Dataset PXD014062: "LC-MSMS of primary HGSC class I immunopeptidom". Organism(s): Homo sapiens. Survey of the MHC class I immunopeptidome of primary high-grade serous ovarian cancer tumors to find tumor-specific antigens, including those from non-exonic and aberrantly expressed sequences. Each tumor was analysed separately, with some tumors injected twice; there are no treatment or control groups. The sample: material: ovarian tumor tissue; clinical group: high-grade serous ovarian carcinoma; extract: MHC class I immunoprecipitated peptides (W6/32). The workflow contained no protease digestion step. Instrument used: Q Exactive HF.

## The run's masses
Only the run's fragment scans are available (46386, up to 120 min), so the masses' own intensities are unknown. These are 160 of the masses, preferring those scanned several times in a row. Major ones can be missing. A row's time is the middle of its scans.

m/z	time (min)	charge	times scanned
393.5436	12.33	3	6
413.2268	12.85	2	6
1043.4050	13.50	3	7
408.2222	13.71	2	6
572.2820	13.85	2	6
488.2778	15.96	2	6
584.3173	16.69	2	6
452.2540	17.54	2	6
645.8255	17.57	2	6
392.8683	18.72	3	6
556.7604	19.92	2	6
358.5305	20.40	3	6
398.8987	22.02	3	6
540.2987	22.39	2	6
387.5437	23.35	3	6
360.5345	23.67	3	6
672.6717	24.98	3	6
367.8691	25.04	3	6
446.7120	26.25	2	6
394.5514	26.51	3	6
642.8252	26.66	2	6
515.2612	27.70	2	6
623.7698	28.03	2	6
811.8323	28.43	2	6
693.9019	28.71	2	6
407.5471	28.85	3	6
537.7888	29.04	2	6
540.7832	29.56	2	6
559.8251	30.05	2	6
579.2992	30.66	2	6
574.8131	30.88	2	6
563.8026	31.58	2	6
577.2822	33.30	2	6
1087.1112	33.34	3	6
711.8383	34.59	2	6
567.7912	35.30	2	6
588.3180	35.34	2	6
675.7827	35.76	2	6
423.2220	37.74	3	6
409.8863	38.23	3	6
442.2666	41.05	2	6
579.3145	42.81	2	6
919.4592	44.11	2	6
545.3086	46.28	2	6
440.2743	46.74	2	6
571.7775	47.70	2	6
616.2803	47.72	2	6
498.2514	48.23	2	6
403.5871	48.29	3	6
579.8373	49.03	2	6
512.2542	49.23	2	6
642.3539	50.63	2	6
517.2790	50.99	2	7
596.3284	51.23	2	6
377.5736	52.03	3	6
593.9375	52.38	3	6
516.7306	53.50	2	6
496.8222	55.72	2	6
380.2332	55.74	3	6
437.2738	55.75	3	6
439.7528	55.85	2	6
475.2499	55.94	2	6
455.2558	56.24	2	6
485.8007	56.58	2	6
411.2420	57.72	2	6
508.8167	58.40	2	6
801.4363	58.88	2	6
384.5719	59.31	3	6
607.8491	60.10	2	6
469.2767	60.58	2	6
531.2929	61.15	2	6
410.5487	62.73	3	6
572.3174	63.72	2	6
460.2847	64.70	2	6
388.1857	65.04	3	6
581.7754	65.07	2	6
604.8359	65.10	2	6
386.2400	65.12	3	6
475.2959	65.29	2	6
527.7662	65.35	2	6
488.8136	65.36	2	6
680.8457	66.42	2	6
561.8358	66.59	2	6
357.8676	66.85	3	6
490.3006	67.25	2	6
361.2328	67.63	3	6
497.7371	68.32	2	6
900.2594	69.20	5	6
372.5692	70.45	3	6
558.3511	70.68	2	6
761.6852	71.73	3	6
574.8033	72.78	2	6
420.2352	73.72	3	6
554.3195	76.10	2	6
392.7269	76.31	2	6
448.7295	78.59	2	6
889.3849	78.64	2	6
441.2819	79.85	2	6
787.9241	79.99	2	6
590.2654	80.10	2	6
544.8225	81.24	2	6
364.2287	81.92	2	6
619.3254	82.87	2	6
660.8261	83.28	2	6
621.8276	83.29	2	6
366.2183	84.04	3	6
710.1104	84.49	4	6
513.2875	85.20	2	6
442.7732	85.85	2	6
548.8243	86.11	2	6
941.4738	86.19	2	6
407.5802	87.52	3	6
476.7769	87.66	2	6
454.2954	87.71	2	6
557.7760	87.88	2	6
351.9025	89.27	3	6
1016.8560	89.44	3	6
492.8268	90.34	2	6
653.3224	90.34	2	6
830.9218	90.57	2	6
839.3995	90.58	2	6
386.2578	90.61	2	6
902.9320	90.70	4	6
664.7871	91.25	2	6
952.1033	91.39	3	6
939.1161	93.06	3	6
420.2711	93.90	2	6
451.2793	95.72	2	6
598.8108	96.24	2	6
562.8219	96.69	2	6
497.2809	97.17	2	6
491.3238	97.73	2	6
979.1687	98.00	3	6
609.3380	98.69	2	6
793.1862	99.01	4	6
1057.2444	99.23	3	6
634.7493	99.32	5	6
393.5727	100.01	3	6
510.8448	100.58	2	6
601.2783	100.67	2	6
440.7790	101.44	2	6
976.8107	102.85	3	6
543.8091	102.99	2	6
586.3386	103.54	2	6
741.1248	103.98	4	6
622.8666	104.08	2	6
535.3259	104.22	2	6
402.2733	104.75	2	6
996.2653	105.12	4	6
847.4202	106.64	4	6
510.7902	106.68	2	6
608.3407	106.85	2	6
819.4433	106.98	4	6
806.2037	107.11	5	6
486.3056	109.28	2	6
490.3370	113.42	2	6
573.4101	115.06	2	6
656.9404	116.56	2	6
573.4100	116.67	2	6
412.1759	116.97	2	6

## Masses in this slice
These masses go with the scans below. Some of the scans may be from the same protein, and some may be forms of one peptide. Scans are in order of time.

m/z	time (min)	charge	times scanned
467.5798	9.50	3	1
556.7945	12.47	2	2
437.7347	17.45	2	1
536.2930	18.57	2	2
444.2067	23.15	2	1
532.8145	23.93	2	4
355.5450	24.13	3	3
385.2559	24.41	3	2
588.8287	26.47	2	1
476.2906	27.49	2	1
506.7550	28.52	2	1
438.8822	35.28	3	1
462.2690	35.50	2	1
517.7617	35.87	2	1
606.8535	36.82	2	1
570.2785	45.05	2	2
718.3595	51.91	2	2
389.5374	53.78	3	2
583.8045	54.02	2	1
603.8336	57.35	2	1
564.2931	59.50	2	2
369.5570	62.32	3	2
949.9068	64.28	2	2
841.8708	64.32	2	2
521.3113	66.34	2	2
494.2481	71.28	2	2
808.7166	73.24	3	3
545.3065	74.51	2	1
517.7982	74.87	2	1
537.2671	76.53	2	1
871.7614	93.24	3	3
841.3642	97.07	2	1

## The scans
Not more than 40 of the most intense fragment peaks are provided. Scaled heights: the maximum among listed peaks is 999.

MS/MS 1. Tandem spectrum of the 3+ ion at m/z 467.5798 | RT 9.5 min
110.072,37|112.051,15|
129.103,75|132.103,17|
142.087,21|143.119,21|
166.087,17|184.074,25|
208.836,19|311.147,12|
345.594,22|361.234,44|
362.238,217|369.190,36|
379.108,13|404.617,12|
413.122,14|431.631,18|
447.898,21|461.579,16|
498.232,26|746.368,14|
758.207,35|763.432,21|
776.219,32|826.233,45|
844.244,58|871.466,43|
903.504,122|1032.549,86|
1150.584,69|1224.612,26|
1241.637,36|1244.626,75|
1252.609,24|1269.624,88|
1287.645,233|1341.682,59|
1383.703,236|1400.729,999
Proposed sequence: RPDEQRHRGHL
How sure: strong
Source protein: Tensin-2 (TNS2, Q63HR2)
Fragment assignments: 132.103 y1 +L | 903.504 y7 | 1032.549 y8 +E | 1244.626 y10 +PD | 369.190 b3 +RPD | 498.232 b4 +E | 1269.624 b10 | 1252.609 b10-NH3 | 1241.637 a10 | 461.579 prec-H2O(3+) | 1400.729 prec | 110.072 H immonium

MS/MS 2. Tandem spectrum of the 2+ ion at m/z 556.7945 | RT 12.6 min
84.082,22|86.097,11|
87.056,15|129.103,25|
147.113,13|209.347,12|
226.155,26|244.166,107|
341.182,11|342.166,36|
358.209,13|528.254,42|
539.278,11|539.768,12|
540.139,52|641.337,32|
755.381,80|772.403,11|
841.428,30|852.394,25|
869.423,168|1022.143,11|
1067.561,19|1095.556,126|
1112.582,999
Proposed sequence: RQNEINNPK
How sure: very strong
Source protein: Splicing factor 3A subunit 1 (SF3A1, Q15459)
Fragment assignments: 147.113 y1 +K | 244.166 y2 +P | 358.209 y3 +N | 528.254 b4 | 641.337 b5 +I | 755.381 b6 +N | 869.423 b7 +N | 129.103 y1-H2O | 226.155 y2-H2O | 341.182 y3-NH3 | 852.394 b7-NH3 | 841.428 a7 | 1112.582 prec | 84.082 K-NH3 immonium | 86.097 L/I immonium | 87.056 N immonium

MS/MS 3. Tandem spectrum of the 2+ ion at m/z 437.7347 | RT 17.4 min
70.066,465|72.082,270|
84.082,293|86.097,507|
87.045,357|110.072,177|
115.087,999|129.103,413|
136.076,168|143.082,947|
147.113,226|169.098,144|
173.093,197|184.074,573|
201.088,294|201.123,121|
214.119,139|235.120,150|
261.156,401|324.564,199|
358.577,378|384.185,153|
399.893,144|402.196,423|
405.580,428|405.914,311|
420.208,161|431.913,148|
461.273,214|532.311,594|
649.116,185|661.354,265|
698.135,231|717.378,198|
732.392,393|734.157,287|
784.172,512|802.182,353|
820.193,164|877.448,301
Proposed sequence: AAAEASLNK
How sure: very strong
Source protein: AP2-associated protein kinase 1 (AAK1, Q2M2I8)
Fragment assignments: 147.113 y1 +K | 261.156 y2 +N | 461.273 y4 +SL | 532.311 y5 +A | 661.354 y6 +E | 732.392 y7 +A | 143.082 b2 +AA | 214.119 b3 +A | 129.103 y1-H2O | 115.087 a2 | 84.082 K-NH3 immonium | 86.097 L/I immonium

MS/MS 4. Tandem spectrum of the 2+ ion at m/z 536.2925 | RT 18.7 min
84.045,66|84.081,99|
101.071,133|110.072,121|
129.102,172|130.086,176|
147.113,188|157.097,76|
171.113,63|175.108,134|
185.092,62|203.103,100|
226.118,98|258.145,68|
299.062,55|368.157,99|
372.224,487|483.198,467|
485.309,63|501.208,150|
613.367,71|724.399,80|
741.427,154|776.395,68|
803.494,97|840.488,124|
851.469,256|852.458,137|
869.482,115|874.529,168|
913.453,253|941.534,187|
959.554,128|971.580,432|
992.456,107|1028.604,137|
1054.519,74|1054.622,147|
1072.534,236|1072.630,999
Proposed sequence: TTQQQLPQK
How sure: very strong
Source protein: Splicing factor 3A subunit 1 (SF3A1, Q15459)
Fragment assignments: 147.113 y1 +K | 372.224 y3 +PQ | 485.309 y4 +L | 613.367 y5 +Q | 741.427 y6 +Q | 869.482 y7 +Q | 203.103 b2 +TT | 129.102 y1-H2O | 130.086 y1-NH3 | 258.145 y2-NH3 | 724.399 y6-NH3 | 852.458 y7-NH3 | 185.092 b2-H2O | 175.108 a2 | 84.045 Q-NH3 immonium | 84.081 K-NH3 immonium | 101.071 Q immonium
Probable second peptide in the scan: TPAMQRKKL/2 at m/z 536.82, with 803.494 y6 | 874.529 y7 | 941.534 b8 | 971.580 y8

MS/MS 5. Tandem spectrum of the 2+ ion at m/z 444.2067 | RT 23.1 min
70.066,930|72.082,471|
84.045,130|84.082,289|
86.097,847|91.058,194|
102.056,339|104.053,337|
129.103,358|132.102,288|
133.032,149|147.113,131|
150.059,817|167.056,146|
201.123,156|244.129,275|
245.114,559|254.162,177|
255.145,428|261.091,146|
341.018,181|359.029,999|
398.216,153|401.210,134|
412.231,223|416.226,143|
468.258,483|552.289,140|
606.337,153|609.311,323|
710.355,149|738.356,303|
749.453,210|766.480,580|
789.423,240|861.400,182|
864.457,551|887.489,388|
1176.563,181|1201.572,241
Proposed sequence: RPSGPGGEM
How sure: very strong
Source protein: Zinc finger protein RFP (TRIM27, P14373)
Fragment assignments: 150.059 y1 +M | 254.162 b2 +RP | 398.216 b4 +SG | 552.289 b6 +PG | 609.311 b7 +G | 738.356 b8 +E | 261.091 y2-H2O | 710.355 a8 | 70.066 P immonium | 84.045 E-H2O immonium | 102.056 E immonium | 104.053 M immonium

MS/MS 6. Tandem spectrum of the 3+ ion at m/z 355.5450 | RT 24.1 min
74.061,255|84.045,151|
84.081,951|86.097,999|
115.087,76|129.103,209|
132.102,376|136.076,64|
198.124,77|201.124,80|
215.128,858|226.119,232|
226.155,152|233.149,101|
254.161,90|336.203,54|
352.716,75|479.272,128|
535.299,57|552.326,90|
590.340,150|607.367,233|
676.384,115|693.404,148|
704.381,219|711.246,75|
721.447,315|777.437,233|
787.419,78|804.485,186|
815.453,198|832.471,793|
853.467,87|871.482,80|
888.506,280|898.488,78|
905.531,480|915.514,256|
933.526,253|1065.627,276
Proposed sequence: KPQPRPQTL
How sure: very strong
Source protein: Dual specificity tyrosine-phosphorylation-regulated kinase 4 (DYRK4, Q9NR20)
Fragment assignments: 132.102 y1 +L | 233.149 y2 +T | 226.155 b2 +KP | 607.367 b5 +QPR | 352.716 b6(2+) +P | 832.471 b7 +Q | 933.526 b8 +T | 693.404 y6-H2O | 336.203 b3-H2O | 590.340 b5-NH3 | 815.453 b7-NH3 | 915.514 b8-H2O | 804.485 a7 | 905.531 a8 | 479.272 int(PQPR) | 704.381 int(PQPRPQ) | 74.061 T immonium | 84.045 Q-NH3 immonium | 84.081 K-NH3 immonium | 86.097 L/I immonium

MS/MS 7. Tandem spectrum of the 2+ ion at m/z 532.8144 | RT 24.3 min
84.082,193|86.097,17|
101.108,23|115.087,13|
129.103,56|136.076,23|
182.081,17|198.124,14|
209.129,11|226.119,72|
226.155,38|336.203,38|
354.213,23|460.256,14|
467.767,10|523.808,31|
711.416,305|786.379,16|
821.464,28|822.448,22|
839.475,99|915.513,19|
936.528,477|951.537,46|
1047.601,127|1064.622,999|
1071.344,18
Proposed sequence: KPQPRPQTL
How sure: strong
Source protein: Dual specificity tyrosine-phosphorylation-regulated kinase 4 (DYRK4, Q9NR20)
Fragment assignments: 711.416 y6 | 839.475 y7 +Q | 936.528 y8 +P | 226.155 b2 +KP | 354.213 b3 +Q | 821.464 y7-H2O | 822.448 y7-NH3 | 460.256 y8-NH3(2+) | 209.129 b2-NH3 | 336.203 b3-H2O | 915.513 b8-H2O | 101.108 a1 | 523.808 prec-H2O(2+) | 1064.622 prec | 198.124 int(PQ-CO) | 226.119 int(PQ) | 84.082 K-NH3 immonium | 86.097 L/I immonium

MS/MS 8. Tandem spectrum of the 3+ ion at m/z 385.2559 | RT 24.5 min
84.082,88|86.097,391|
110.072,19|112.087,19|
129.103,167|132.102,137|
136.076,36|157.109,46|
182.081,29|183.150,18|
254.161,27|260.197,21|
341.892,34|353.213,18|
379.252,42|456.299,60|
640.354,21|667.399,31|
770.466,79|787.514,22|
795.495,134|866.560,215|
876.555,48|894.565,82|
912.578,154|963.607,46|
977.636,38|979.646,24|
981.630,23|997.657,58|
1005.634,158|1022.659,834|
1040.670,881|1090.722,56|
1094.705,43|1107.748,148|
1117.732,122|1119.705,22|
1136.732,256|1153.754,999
Proposed sequence: RPIGSRKVKL
How sure: very strong
Source protein: RNA-binding protein 12 (RBM12, Q9NTZ6)
Fragment assignments: 132.102 y1 +L | 260.197 y2 +K | 787.514 y7 | 997.657 y9 +PI | 254.161 b2 +RP | 667.399 b6 | 795.495 b7 +K | 894.565 b8 +V | 1022.659 b9 +K | 979.646 y9-H2O | 876.555 b8-H2O | 1005.634 b9-NH3 | 379.252 prec-H2O(3+) | 1153.754 prec | 84.082 K-NH3 immonium | 86.097 L/I immonium | 112.087 R-NH3 immonium

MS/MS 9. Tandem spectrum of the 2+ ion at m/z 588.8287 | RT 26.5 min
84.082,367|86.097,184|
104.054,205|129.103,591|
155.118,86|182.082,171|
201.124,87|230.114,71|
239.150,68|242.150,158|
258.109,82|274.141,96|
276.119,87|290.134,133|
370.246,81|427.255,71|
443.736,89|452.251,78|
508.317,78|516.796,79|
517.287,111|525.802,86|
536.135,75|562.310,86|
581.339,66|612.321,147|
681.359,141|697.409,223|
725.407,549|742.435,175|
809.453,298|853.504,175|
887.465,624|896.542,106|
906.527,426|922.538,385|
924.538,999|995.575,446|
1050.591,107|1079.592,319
Proposed sequence: AQRQQIKAAY
How sure: very strong
Source protein: Annexin A1 (ANXA1, P04083)
Fragment assignments: 182.082 y1 +Y | 452.251 y4 +KAA | 612.321 b5 | 725.407 b6 +I | 853.504 b7 +K | 427.255 b7(2+) | 924.538 b8 +A | 995.575 b9 +A | 906.527 b8-H2O | 697.409 a6 | 896.542 a8 | 370.246 int(QIK) | 84.082 K-NH3 immonium | 86.097 L/I immonium

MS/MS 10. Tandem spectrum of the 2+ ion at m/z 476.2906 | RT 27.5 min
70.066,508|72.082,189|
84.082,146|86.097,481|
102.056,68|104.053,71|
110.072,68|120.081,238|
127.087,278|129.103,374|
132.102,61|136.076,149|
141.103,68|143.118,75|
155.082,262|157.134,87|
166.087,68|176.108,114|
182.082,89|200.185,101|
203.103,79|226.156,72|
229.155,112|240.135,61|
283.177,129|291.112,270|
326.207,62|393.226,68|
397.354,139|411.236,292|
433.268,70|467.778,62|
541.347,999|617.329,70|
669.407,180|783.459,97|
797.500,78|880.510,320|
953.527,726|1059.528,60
Proposed sequence: GPKQPGRVL
How sure: very strong
Source protein: Protein FAM193B (FAM193B, Q96PV7)
Fragment assignments: 132.102 y1 +L | 541.347 y5 | 669.407 y6 +Q | 797.500 y7 +K | 155.082 b2 +GP | 283.177 b3 +K | 411.236 b4 +Q | 393.226 b4-H2O | 127.087 a2 | 467.778 prec-NH3(2+) | 226.156 int(PK) | 70.066 P immonium | 72.082 V immonium | 84.082 K-NH3 immonium | 86.097 L/I immonium

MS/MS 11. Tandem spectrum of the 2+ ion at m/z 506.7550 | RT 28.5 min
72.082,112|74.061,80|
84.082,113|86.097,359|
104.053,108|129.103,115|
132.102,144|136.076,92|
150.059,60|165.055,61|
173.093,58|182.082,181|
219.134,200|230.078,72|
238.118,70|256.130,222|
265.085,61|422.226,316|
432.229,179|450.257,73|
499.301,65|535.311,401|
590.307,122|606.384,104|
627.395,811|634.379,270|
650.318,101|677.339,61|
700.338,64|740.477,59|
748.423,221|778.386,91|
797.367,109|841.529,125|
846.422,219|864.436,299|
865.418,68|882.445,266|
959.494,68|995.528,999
Proposed sequence: RQHIVNDM
How sure: very strong
Source protein: Protein NDRG1 (NDRG1, Q92597)
Fragment assignments: 150.059 y1 +M | 265.085 y2 +D | 422.226 b3 +RQH | 535.311 b4 +I | 634.379 b5 +V | 748.423 b6 +N | 432.229 b7(2+) +D | 846.422 b7-NH3 | 606.384 a5 | 72.082 V immonium | 86.097 L/I immonium | 104.053 M immonium

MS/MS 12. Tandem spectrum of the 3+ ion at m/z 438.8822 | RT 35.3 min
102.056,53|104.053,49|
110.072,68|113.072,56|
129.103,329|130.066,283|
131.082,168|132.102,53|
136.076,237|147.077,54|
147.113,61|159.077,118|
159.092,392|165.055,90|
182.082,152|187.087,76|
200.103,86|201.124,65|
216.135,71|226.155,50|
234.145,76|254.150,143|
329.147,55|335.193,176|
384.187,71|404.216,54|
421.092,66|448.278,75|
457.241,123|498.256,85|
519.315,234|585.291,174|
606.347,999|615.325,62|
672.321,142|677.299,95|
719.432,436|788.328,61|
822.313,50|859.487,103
Proposed sequence: KQAEWSSKTSY
How sure: very strong
Source protein: Trichoplein keratin filament-binding protein (TCHP, Q9BT92)
Fragment assignments: 182.082 y1 +Y | 498.256 y4 +KTS | 585.291 y5 +S | 672.321 y6 +S | 457.241 b4 | 329.147 int(QAE) | 404.216 int(SSKT) | 102.056 E immonium | 136.076 Y immonium | 159.092 W immonium
Probable second peptide in the scan: GTISAITSK/2 at m/z 439.25, with 147.113 y1 | 159.077 b2 | 234.145 y2 | 335.193 y3 | 448.278 y4 | 519.315 y5 | 606.347 y6 | 719.432 y7

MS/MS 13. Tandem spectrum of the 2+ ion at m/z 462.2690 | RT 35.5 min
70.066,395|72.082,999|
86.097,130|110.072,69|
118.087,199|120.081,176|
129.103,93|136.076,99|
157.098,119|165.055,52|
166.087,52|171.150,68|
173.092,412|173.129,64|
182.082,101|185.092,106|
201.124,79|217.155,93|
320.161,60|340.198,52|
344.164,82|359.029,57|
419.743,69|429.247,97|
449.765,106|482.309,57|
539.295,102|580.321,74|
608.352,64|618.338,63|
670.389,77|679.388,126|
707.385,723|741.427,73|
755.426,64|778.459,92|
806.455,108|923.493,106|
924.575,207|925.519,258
Proposed sequence: SPRPTPAVV
How sure: very strong
Source protein: Tensin-2 (TNS2, Q63HR2)
Fragment assignments: 118.087 y1 +V | 217.155 y2 +V | 185.092 b2 +SP | 539.295 b5 +RPT | 707.385 b7 +PA | 806.455 b8 +V | 618.338 b6-H2O | 157.098 a2 | 679.388 a7 | 778.459 a8 | 70.066 P immonium | 72.082 V immonium

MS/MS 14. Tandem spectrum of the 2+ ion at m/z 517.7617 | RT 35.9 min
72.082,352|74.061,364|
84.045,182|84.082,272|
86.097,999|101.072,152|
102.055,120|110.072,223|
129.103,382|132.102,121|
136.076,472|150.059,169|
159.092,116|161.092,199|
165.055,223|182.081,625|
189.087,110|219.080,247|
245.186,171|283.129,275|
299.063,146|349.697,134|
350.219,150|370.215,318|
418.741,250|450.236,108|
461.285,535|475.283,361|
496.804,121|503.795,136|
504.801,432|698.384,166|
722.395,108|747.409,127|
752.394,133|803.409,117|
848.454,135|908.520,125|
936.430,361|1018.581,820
Proposed sequence: LVHSSVETY
How sure: strong
Source protein: Disco-interacting protein 2 homolog A (DIP2A, Q14689)
Fragment assignments: 182.081 y1 +Y | 283.129 y2 +T | 350.219 b3 +LVH | 752.394 b7 | 72.082 V immonium | 74.061 T immonium | 84.045 E-H2O immonium | 86.097 L/I immonium | 102.055 E immonium | 110.072 H immonium | 136.076 Y immonium

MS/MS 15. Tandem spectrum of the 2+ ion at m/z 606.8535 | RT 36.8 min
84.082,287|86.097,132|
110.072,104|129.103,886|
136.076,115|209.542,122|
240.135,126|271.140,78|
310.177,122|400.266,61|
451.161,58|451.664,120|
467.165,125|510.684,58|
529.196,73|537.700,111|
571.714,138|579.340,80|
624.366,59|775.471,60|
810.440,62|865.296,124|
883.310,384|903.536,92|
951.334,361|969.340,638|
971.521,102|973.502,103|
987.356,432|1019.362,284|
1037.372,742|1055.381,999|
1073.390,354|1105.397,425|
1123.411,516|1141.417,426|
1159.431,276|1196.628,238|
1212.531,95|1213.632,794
Proposed sequence: KIKEYIQKY
How sure: strong
Source protein: Ubiquitin-conjugating enzyme E2 H (UBE2H, P62256)
Fragment assignments: 310.177 y2 +KY | 971.521 y7 | 775.471 b6 | 903.536 b7 +Q | 84.082 K-NH3 immonium | 86.097 L/I immonium | 136.076 Y immonium

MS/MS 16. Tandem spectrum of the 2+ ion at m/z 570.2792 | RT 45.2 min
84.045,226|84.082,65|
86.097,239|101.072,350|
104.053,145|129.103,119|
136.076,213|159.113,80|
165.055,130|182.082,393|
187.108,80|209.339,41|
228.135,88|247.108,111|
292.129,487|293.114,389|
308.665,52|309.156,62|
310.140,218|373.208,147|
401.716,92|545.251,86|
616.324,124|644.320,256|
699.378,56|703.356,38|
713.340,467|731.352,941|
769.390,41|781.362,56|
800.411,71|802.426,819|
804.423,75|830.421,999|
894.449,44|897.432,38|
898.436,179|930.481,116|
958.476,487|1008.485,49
Proposed sequence: MQREVSVQY
How sure: very strong
Source protein: Polypeptide N-acetylgalactosaminyltransferase 3 (GALNT3, Q14435)
Fragment assignments: 182.082 y1 +Y | 310.140 y2 +Q | 545.251 b4 | 644.320 b5 +V | 731.352 b6 +S | 830.421 b7 +V | 958.476 b8 +Q | 292.129 y2-H2O | 293.114 y2-NH3 | 713.340 b6-H2O | 616.324 a5 | 703.356 a6 | 802.426 a7 | 930.481 a8 | 159.113 int(VS-CO) | 187.108 int(VS) | 228.135 int(VQ) | 84.045 E-H2O immonium | 101.072 Q immonium | 104.053 M immonium | 136.076 Y immonium

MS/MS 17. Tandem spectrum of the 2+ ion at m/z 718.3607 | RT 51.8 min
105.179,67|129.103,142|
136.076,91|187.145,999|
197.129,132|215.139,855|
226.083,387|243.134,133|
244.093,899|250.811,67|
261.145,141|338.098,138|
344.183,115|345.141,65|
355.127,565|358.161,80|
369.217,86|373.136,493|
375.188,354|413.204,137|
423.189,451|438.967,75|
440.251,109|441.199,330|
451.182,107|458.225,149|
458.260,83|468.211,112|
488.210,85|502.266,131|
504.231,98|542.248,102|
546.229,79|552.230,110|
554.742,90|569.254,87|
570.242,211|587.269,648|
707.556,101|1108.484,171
Proposed sequence: unassigned

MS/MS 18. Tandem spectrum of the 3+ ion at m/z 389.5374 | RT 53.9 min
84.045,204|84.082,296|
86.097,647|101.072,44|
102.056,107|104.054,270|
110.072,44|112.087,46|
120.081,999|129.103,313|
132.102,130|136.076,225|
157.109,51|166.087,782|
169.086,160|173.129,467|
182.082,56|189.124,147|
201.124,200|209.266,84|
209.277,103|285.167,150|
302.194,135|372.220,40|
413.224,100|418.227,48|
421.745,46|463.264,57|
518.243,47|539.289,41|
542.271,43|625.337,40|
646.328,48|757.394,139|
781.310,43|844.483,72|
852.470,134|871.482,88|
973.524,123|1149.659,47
Proposed sequence: RQQESKIMF
How sure: very strong
Source protein: Protein FAM156A/FAM156B (FAM156A, Q8NDB6)
Fragment assignments: 166.087 y1 +F | 625.337 y5 | 285.167 b2 +RQ | 413.224 b3 +Q | 542.271 b4 +E | 757.394 b6 +SK | 852.470 b7-H2O | 84.045 E-H2O immonium | 84.082 K-NH3 immonium | 86.097 L/I immonium | 101.072 Q immonium | 102.056 E immonium | 104.054 M immonium | 112.087 R-NH3 immonium | 120.081 F immonium

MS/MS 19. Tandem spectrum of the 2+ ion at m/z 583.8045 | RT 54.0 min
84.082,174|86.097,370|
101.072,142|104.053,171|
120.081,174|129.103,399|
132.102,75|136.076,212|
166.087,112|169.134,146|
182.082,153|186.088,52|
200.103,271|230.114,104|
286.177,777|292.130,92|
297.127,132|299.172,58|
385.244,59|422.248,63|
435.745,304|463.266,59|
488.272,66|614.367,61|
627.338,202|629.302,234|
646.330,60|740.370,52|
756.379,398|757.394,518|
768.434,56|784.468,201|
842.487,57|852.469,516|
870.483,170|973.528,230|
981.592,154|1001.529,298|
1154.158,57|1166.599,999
Proposed sequence: RQQESKIMF
How sure: very strong
Source protein: Protein FAM156A/FAM156B (FAM156A, Q8NDB6)
Fragment assignments: 166.087 y1 +F | 297.127 y2 +M | 629.302 b5 | 757.394 b6 +K | 870.483 b7 +I | 435.745 b7(2+) | 1001.529 b8 +M | 740.370 b6-NH3 | 852.469 b7-H2O | 842.487 a7 | 973.528 a8 | 1166.599 prec | 84.082 K-NH3 immonium | 86.097 L/I immonium | 101.072 Q immonium | 104.053 M immonium | 120.081 F immonium

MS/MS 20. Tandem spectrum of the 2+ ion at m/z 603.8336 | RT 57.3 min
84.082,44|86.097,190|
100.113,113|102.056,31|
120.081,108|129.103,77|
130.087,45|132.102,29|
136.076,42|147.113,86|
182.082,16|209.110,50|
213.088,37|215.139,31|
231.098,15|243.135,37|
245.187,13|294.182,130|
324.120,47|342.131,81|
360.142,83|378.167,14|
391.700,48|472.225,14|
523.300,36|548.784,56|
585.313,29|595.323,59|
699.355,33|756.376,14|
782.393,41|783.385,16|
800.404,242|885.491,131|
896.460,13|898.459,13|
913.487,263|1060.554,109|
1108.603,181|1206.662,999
Proposed sequence: RSNNINTLFK
How sure: very strong
Source protein: BBSome complex member BBS2 (BBS2, Q9BXC9)
Fragment assignments: 147.113 y1 +K | 294.182 y2 +F | 472.225 b4 | 585.313 b5 +I | 699.355 b6 +N | 800.404 b7 +T | 913.487 b8 +L | 1060.554 b9 +F | 129.103 y1-H2O | 130.087 y1-NH3 | 782.393 b7-H2O | 783.385 b7-NH3 | 391.700 b7-H2O(2+) | 896.460 b8-NH3 | 885.491 a8 | 595.323 prec-NH3(2+) | 1206.662 prec | 84.082 K-NH3 immonium | 86.097 L/I immonium | 120.081 F immonium

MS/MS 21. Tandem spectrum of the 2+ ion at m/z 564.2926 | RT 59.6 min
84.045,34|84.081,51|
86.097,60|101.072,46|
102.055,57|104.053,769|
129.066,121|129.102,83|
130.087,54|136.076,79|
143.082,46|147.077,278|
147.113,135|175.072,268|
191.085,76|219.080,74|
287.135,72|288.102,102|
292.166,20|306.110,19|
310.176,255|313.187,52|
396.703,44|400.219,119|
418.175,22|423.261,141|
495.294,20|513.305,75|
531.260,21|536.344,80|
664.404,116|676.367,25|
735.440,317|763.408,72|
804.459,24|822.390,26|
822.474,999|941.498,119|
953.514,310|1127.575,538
Proposed sequence: SSMSAQLLYK
How sure: very strong
Source protein: Rabankyrin-5 (ANKFY1, Q9P2R3)
Fragment assignments: 147.113 y1 +K | 310.176 y2 +Y | 423.261 y3 +L | 536.344 y4 +L | 664.404 y5 +Q | 735.440 y6 +A | 822.474 y7 +S | 953.514 y8 +M | 175.072 b2 +SS | 306.110 b3 +M | 129.102 y1-H2O | 130.087 y1-NH3 | 292.166 y2-H2O | 804.459 y7-H2O | 288.102 b3-H2O | 147.077 a2 | 1127.575 prec | 191.085 int(SM-CO) | 219.080 int(SM) | 287.135 int(SAQ) | 313.187 int(AQL) | 400.219 int(SAQL) | 418.175 int(MSAQ) | 84.045 Q-NH3 immonium | 84.081 K-NH3 immonium | 86.097 L/I immonium | 101.072 Q immonium | 104.053 M immonium | 136.076 Y immonium

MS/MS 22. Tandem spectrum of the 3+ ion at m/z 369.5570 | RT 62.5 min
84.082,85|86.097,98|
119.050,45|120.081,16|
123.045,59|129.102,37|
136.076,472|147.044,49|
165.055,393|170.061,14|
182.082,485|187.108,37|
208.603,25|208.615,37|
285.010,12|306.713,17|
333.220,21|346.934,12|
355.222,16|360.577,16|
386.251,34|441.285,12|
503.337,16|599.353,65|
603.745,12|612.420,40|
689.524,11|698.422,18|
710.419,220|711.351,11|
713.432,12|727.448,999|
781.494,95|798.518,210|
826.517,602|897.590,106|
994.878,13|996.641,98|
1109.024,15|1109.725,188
Proposed sequence: KTRIIDVVY
How sure: very strong
Source protein: Small ribosomal subunit protein eS8 (RPS8, P62241)
Fragment assignments: 182.082 y1 +Y | 386.251 b3 +KTR | 612.420 b5 +II | 306.713 b5(2+) | 727.448 b6 +D | 826.517 b7 +V | 710.419 b6-NH3 | 355.222 b6-H2O(2+) | 798.518 a7 | 84.082 K-NH3 immonium | 86.097 L/I immonium | 136.076 Y immonium

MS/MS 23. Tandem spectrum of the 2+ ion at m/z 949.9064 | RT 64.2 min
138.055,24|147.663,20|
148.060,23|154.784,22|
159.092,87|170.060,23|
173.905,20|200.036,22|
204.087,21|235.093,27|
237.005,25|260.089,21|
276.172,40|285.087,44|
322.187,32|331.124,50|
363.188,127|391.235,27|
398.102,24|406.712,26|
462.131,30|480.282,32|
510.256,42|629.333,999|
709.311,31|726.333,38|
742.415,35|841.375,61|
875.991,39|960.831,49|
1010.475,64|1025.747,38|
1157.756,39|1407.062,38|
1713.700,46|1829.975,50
Proposed sequence: WDTNDEQGLNSEFKSE
How sure: strong
Source protein: YLP motif-containing protein 1 (YLPM1, P49750)
Fragment assignments: 148.060 y1 +E | 235.093 y2 +S | 363.188 y3 +K | 510.256 y4 +F | 726.333 y6 +SE | 1010.475 y9 +GLN | 709.311 y6-NH3 | 159.092 W immonium

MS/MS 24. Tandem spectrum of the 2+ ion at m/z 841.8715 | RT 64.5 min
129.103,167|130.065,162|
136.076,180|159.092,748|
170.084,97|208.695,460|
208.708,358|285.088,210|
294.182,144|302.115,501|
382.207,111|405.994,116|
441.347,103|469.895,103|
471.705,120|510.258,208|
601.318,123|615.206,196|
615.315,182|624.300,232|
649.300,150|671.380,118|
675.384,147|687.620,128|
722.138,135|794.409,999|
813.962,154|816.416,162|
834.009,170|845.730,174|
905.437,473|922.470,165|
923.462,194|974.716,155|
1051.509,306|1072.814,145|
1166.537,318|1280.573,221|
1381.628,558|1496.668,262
Compared with scan 23, the neutral mass is about 216.07 Da lighter. Shifted by that mass: scan 23's y4 to 294.182 (y2 here), y6 to 510.258 (y4 here), y9 to 794.409 (y7 here).
Proposed sequence: WDTNDEQGLNSEFK
How sure: very strong
Source protein: YLP motif-containing protein 1 (YLPM1, P49750)
Fragment assignments: 294.182 y2 +FK | 510.258 y4 +SE | 624.300 y5 +N | 794.409 y7 +GL | 922.470 y8 +Q | 1051.509 y9 +E | 1166.537 y10 +D | 1280.573 y11 +N | 1381.628 y12 +T | 1496.668 y13 +D | 302.115 b2 +WD | 129.103 y1-H2O | 905.437 y8-NH3 | 615.206 b5-NH3 | 159.092 W immonium

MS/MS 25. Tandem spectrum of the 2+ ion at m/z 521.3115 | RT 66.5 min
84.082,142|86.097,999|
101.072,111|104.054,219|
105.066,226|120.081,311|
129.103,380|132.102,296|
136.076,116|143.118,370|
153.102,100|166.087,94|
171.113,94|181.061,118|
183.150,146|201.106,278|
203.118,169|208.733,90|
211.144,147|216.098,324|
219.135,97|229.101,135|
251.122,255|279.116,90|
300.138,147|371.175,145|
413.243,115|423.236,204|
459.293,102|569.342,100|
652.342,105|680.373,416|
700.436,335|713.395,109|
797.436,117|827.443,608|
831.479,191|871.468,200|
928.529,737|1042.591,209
Proposed sequence: IPMAAVKQAL
How sure: very strong
Source protein: Bcl-2-like protein 1 (BCL2L1, Q07817)
Fragment assignments: 132.102 y1 +L | 459.293 y4 +KQA | 700.436 y7 +AAV | 831.479 y8 +M | 928.529 y9 +P | 211.144 b2 +IP | 183.150 a2 | 300.138 int(PMA) | 371.175 int(PMAA) | 84.082 K-NH3 immonium | 86.097 L/I immonium | 101.072 Q immonium | 104.054 M immonium

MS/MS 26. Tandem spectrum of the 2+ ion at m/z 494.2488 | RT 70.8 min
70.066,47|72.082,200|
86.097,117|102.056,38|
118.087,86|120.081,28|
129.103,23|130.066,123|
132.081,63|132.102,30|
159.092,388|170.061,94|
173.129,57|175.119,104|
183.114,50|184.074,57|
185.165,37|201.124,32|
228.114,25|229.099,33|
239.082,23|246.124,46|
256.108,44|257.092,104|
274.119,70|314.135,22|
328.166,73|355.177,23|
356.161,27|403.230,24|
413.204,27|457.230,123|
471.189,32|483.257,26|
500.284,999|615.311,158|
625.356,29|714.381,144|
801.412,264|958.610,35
Proposed sequence: WSVDPLDR
How sure: very strong
Source protein: Gelsolin (GSN, P06396)
Fragment assignments: 175.119 y1 +R | 403.230 y3 +LD | 500.284 y4 +P | 615.311 y5 +D | 714.381 y6 +V | 801.412 y7 +S | 274.119 b2 +WS | 483.257 y4-NH3 | 256.108 b2-H2O | 355.177 b3-H2O | 246.124 a2 | 70.066 P immonium | 72.082 V immonium | 86.097 L/I immonium | 159.092 W immonium

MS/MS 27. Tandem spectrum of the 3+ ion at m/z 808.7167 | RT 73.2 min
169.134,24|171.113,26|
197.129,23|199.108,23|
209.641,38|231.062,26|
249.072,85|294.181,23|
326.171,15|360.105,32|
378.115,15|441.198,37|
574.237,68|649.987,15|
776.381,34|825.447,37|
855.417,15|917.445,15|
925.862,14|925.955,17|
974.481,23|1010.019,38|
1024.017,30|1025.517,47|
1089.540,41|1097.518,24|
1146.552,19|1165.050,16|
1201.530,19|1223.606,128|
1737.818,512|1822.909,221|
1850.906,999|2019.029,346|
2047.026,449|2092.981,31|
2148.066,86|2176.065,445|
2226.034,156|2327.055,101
Proposed sequence: PTIVEREPWDGRDGELPVEDD
How sure: very strong
Source protein: Protein disulfide-isomerase A6 (PDIA6, Q15084)
Fragment assignments: 249.072 y2 +DD | 378.115 y3 +E | 574.237 y5 +PV | 1201.530 y11 | 2226.034 y19 | 199.108 b2 +PT | 825.447 b7 | 1223.606 b10 +PWD | 776.381 b13(2+) +GRD | 1737.818 b15 +GE | 1850.906 b16 +L | 925.955 b16(2+) | 974.481 b17(2+) +P | 2047.026 b18 +V | 1024.017 b18(2+) | 2176.065 b19 +E | 231.062 y2-H2O | 360.105 y3-H2O | 294.181 b3-H2O | 917.445 b16-NH3(2+) | 171.113 a2 | 1822.909 a16 | 2019.029 a18 | 2148.066 a19 | 169.134 int(PV-CO) | 197.129 int(PV) | 326.171 int(PVE) | 441.198 int(PVED)

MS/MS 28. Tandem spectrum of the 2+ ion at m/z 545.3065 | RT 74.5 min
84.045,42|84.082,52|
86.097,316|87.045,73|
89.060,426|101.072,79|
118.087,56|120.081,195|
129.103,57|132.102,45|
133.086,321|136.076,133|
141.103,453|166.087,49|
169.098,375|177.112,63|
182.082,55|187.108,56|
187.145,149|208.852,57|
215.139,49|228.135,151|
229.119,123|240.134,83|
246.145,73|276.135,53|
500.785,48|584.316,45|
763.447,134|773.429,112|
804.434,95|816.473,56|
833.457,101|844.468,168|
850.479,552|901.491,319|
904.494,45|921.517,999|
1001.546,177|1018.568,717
Proposed sequence: APASTRLFQV
How sure: very strong
Source protein: Gelsolin (GSN, P06396)
Fragment assignments: 118.087 y1 +V | 246.145 y2 +Q | 763.447 y6 | 850.479 y7 +S | 921.517 y8 +A | 1018.568 y9 +P | 169.098 b2 +AP | 240.134 b3 +A | 584.316 b6 +STR | 844.468 b8 +LF | 228.135 y2-H2O | 229.119 y2-NH3 | 833.457 y7-NH3 | 904.494 y8-NH3 | 1001.546 y9-NH3 | 500.785 y9-H2O(2+) | 141.103 a2 | 816.473 a8 | 276.135 int(FQ) | 84.045 Q-NH3 immonium | 86.097 L/I immonium | 101.072 Q immonium | 120.081 F immonium

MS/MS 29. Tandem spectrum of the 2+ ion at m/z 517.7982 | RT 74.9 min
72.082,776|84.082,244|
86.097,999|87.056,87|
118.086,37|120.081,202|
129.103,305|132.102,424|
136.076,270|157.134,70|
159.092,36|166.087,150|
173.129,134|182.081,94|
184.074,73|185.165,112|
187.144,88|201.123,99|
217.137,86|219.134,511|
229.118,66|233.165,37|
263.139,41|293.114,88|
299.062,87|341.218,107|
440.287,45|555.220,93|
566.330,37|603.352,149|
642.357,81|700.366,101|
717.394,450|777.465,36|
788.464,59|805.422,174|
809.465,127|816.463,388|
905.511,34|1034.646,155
Proposed sequence: KPTLYNVSL
How sure: very strong
Source protein: Immunoglobulin mu heavy chain (P0DOX6)
Fragment assignments: 132.102 y1 +L | 219.134 y2 +S | 440.287 b4 | 603.352 b5 +Y | 717.394 b6 +N | 816.463 b7 +V | 201.123 y2-H2O | 700.366 b6-NH3 | 788.464 a7 | 72.082 V immonium | 84.082 K-NH3 immonium | 86.097 L/I immonium | 87.056 N immonium | 136.076 Y immonium

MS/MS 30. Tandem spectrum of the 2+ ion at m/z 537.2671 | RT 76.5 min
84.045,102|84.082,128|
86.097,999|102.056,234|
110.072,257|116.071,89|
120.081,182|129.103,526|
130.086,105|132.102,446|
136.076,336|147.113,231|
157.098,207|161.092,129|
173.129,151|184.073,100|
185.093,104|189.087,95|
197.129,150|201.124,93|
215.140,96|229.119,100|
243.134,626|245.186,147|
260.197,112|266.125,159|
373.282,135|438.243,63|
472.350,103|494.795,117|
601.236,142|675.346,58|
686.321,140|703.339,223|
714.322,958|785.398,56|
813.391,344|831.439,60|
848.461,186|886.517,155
Proposed sequence: HQYDGLVEL
How sure: very strong
Source protein: Sarcoplasmic/endoplasmic reticulum calcium ATPase 2 (ATP2A2, P16615)
Fragment assignments: 132.102 y1 +L | 266.125 b2 +HQ | 601.236 b5 +YDG | 714.322 b6 +L | 813.391 b7 +V | 243.134 y2-H2O | 785.398 a7 | 201.124 int(VE-CO) | 229.119 int(VE) | 84.045 E-H2O immonium | 86.097 L/I immonium | 102.056 E immonium | 110.072 H immonium | 136.076 Y immonium

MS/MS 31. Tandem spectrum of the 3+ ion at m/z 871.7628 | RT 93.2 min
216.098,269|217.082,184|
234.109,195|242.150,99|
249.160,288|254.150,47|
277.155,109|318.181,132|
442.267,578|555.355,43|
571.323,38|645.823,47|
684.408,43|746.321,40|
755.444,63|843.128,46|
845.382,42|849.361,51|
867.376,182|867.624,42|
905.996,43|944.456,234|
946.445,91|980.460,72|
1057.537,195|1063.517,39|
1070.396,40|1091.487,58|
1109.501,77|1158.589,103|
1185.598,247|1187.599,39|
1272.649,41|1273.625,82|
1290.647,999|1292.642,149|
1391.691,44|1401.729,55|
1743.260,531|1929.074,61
Proposed sequence: LYSSSDDVIELTPSNFNREVIQS
How sure: strong
Source protein: Protein disulfide-isomerase A6 (PDIA6, Q15084)
Fragment assignments: 234.109 y2 +QS | 1290.647 y11 | 645.823 y11(2+) | 1391.691 y12 +T | 277.155 b2 +LY | 867.376 b8 | 980.460 b9 +I | 1109.501 b10 +E | 216.098 y2-H2O | 217.082 y2-NH3 | 1273.625 y11-NH3 | 849.361 b8-H2O | 1091.487 b10-H2O | 249.160 a2 | 242.150 int(IQ)

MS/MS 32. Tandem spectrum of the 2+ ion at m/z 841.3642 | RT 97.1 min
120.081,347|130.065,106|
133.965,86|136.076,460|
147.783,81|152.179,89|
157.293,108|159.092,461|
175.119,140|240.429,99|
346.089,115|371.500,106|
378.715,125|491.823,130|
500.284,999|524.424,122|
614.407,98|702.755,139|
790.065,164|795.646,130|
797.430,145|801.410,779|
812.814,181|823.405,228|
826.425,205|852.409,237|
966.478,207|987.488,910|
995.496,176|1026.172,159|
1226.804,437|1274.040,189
Relative to scan 26, the neutral mass is about 694.23 Da heavier. The peaks in common include that scan's y1, y4 and y7.
Proposed sequence: WDDDYWSVDPLDR
How sure: strong
Source protein: Gelsolin (GSN, P06396)
Fragment assignments: 175.119 y1 +R | 500.284 y4 +PLD | 801.410 y7 +SVD | 987.488 y8 +W | 346.089 int(DDD) | 136.076 Y immonium | 159.092 W immonium

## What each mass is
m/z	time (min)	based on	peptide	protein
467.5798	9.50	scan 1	RPDEQRHRGHL	TNS2
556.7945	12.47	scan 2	RQNEINNPK	SF3A1
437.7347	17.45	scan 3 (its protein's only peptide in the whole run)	AAAEASLNK	AAK1 (rests on one peptide)
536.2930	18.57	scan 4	TTQQQLPQK	SF3A1
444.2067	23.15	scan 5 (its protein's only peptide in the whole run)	RPSGPGGEM	TRIM27 (rests on one peptide)
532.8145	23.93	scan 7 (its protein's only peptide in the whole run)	KPQPRPQTL	DYRK4 (rests on one peptide)
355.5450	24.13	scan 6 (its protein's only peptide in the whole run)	KPQPRPQTL	DYRK4 (rests on one peptide)
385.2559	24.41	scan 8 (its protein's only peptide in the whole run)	RPIGSRKVKL	RBM12 (rests on one peptide)
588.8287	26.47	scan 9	AQRQQIKAAY	ANXA1
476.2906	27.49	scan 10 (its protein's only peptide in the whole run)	GPKQPGRVL	FAM193B (rests on one peptide)
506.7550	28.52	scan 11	RQHIVNDM	NDRG1
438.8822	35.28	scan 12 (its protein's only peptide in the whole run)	KQAEWSSKTSY	TCHP (rests on one peptide)
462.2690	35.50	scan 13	SPRPTPAVV	TNS2
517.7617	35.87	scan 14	LVHSSVETY	DIP2A
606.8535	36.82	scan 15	KIKEYIQKY	UBE2H
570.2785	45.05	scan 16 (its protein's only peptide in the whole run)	MQREVSVQY	GALNT3 (rests on one peptide)
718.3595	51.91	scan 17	unassigned	-
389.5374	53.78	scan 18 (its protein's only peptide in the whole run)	RQQESKIMF	FAM156A (rests on one peptide)
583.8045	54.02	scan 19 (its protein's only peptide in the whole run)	RQQESKIMF	FAM156A (rests on one peptide)
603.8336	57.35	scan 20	RSNNINTLFK	BBS2
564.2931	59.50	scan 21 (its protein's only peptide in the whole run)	SSMSAQLLYK	ANKFY1 (rests on one peptide)
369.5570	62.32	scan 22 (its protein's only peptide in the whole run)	KTRIIDVVY	RPS8 (rests on one peptide)
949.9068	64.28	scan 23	WDTNDEQGLNSEFKSE	YLPM1
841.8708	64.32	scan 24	WDTNDEQGLNSEFK	YLPM1
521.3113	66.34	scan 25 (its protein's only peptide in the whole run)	IPMAAVKQAL	BCL2L1 (rests on one peptide)
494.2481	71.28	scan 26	WSVDPLDR	GSN
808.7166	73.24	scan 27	PTIVEREPWDGRDGELPVEDD	PDIA6
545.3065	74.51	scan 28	APASTRLFQV	GSN
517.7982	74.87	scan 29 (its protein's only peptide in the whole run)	KPTLYNVSL	Immunoglobulin mu heavy chain (P0DOX6) (rests on one peptide)
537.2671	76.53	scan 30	HQYDGLVEL	ATP2A2
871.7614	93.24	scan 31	LYSSSDDVIELTPSNFNREVIQS	PDIA6
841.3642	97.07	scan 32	WDDDYWSVDPLDR	GSN

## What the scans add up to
- Scans 1 and 13: 2 peptides of Tensin-2 (TNS2, Q63HR2). These scans cover residues 148-158 and 1306-1314 of its 1409 residues.
- Scans 2 and 4: 2 peptides of Splicing factor 3A subunit 1 (SF3A1, Q15459). These scans cover residues 72-80 and 123-131 of its 793 residues.
- Scans 23 and 24: 2 peptides of YLP motif-containing protein 1 (YLPM1, P49750). These scans cover residues 1583-1598 of its 2146 residues.
- Scans 26, 28 and 32: 3 peptides of Gelsolin (GSN, P06396). These scans cover residues 559-568 and 763-775 of its 782 residues.
- Scans 27 and 31: 2 peptides of Protein disulfide-isomerase A6 (PDIA6, Q15084). These scans cover residues 20-42 and 404-424 of its 440 residues.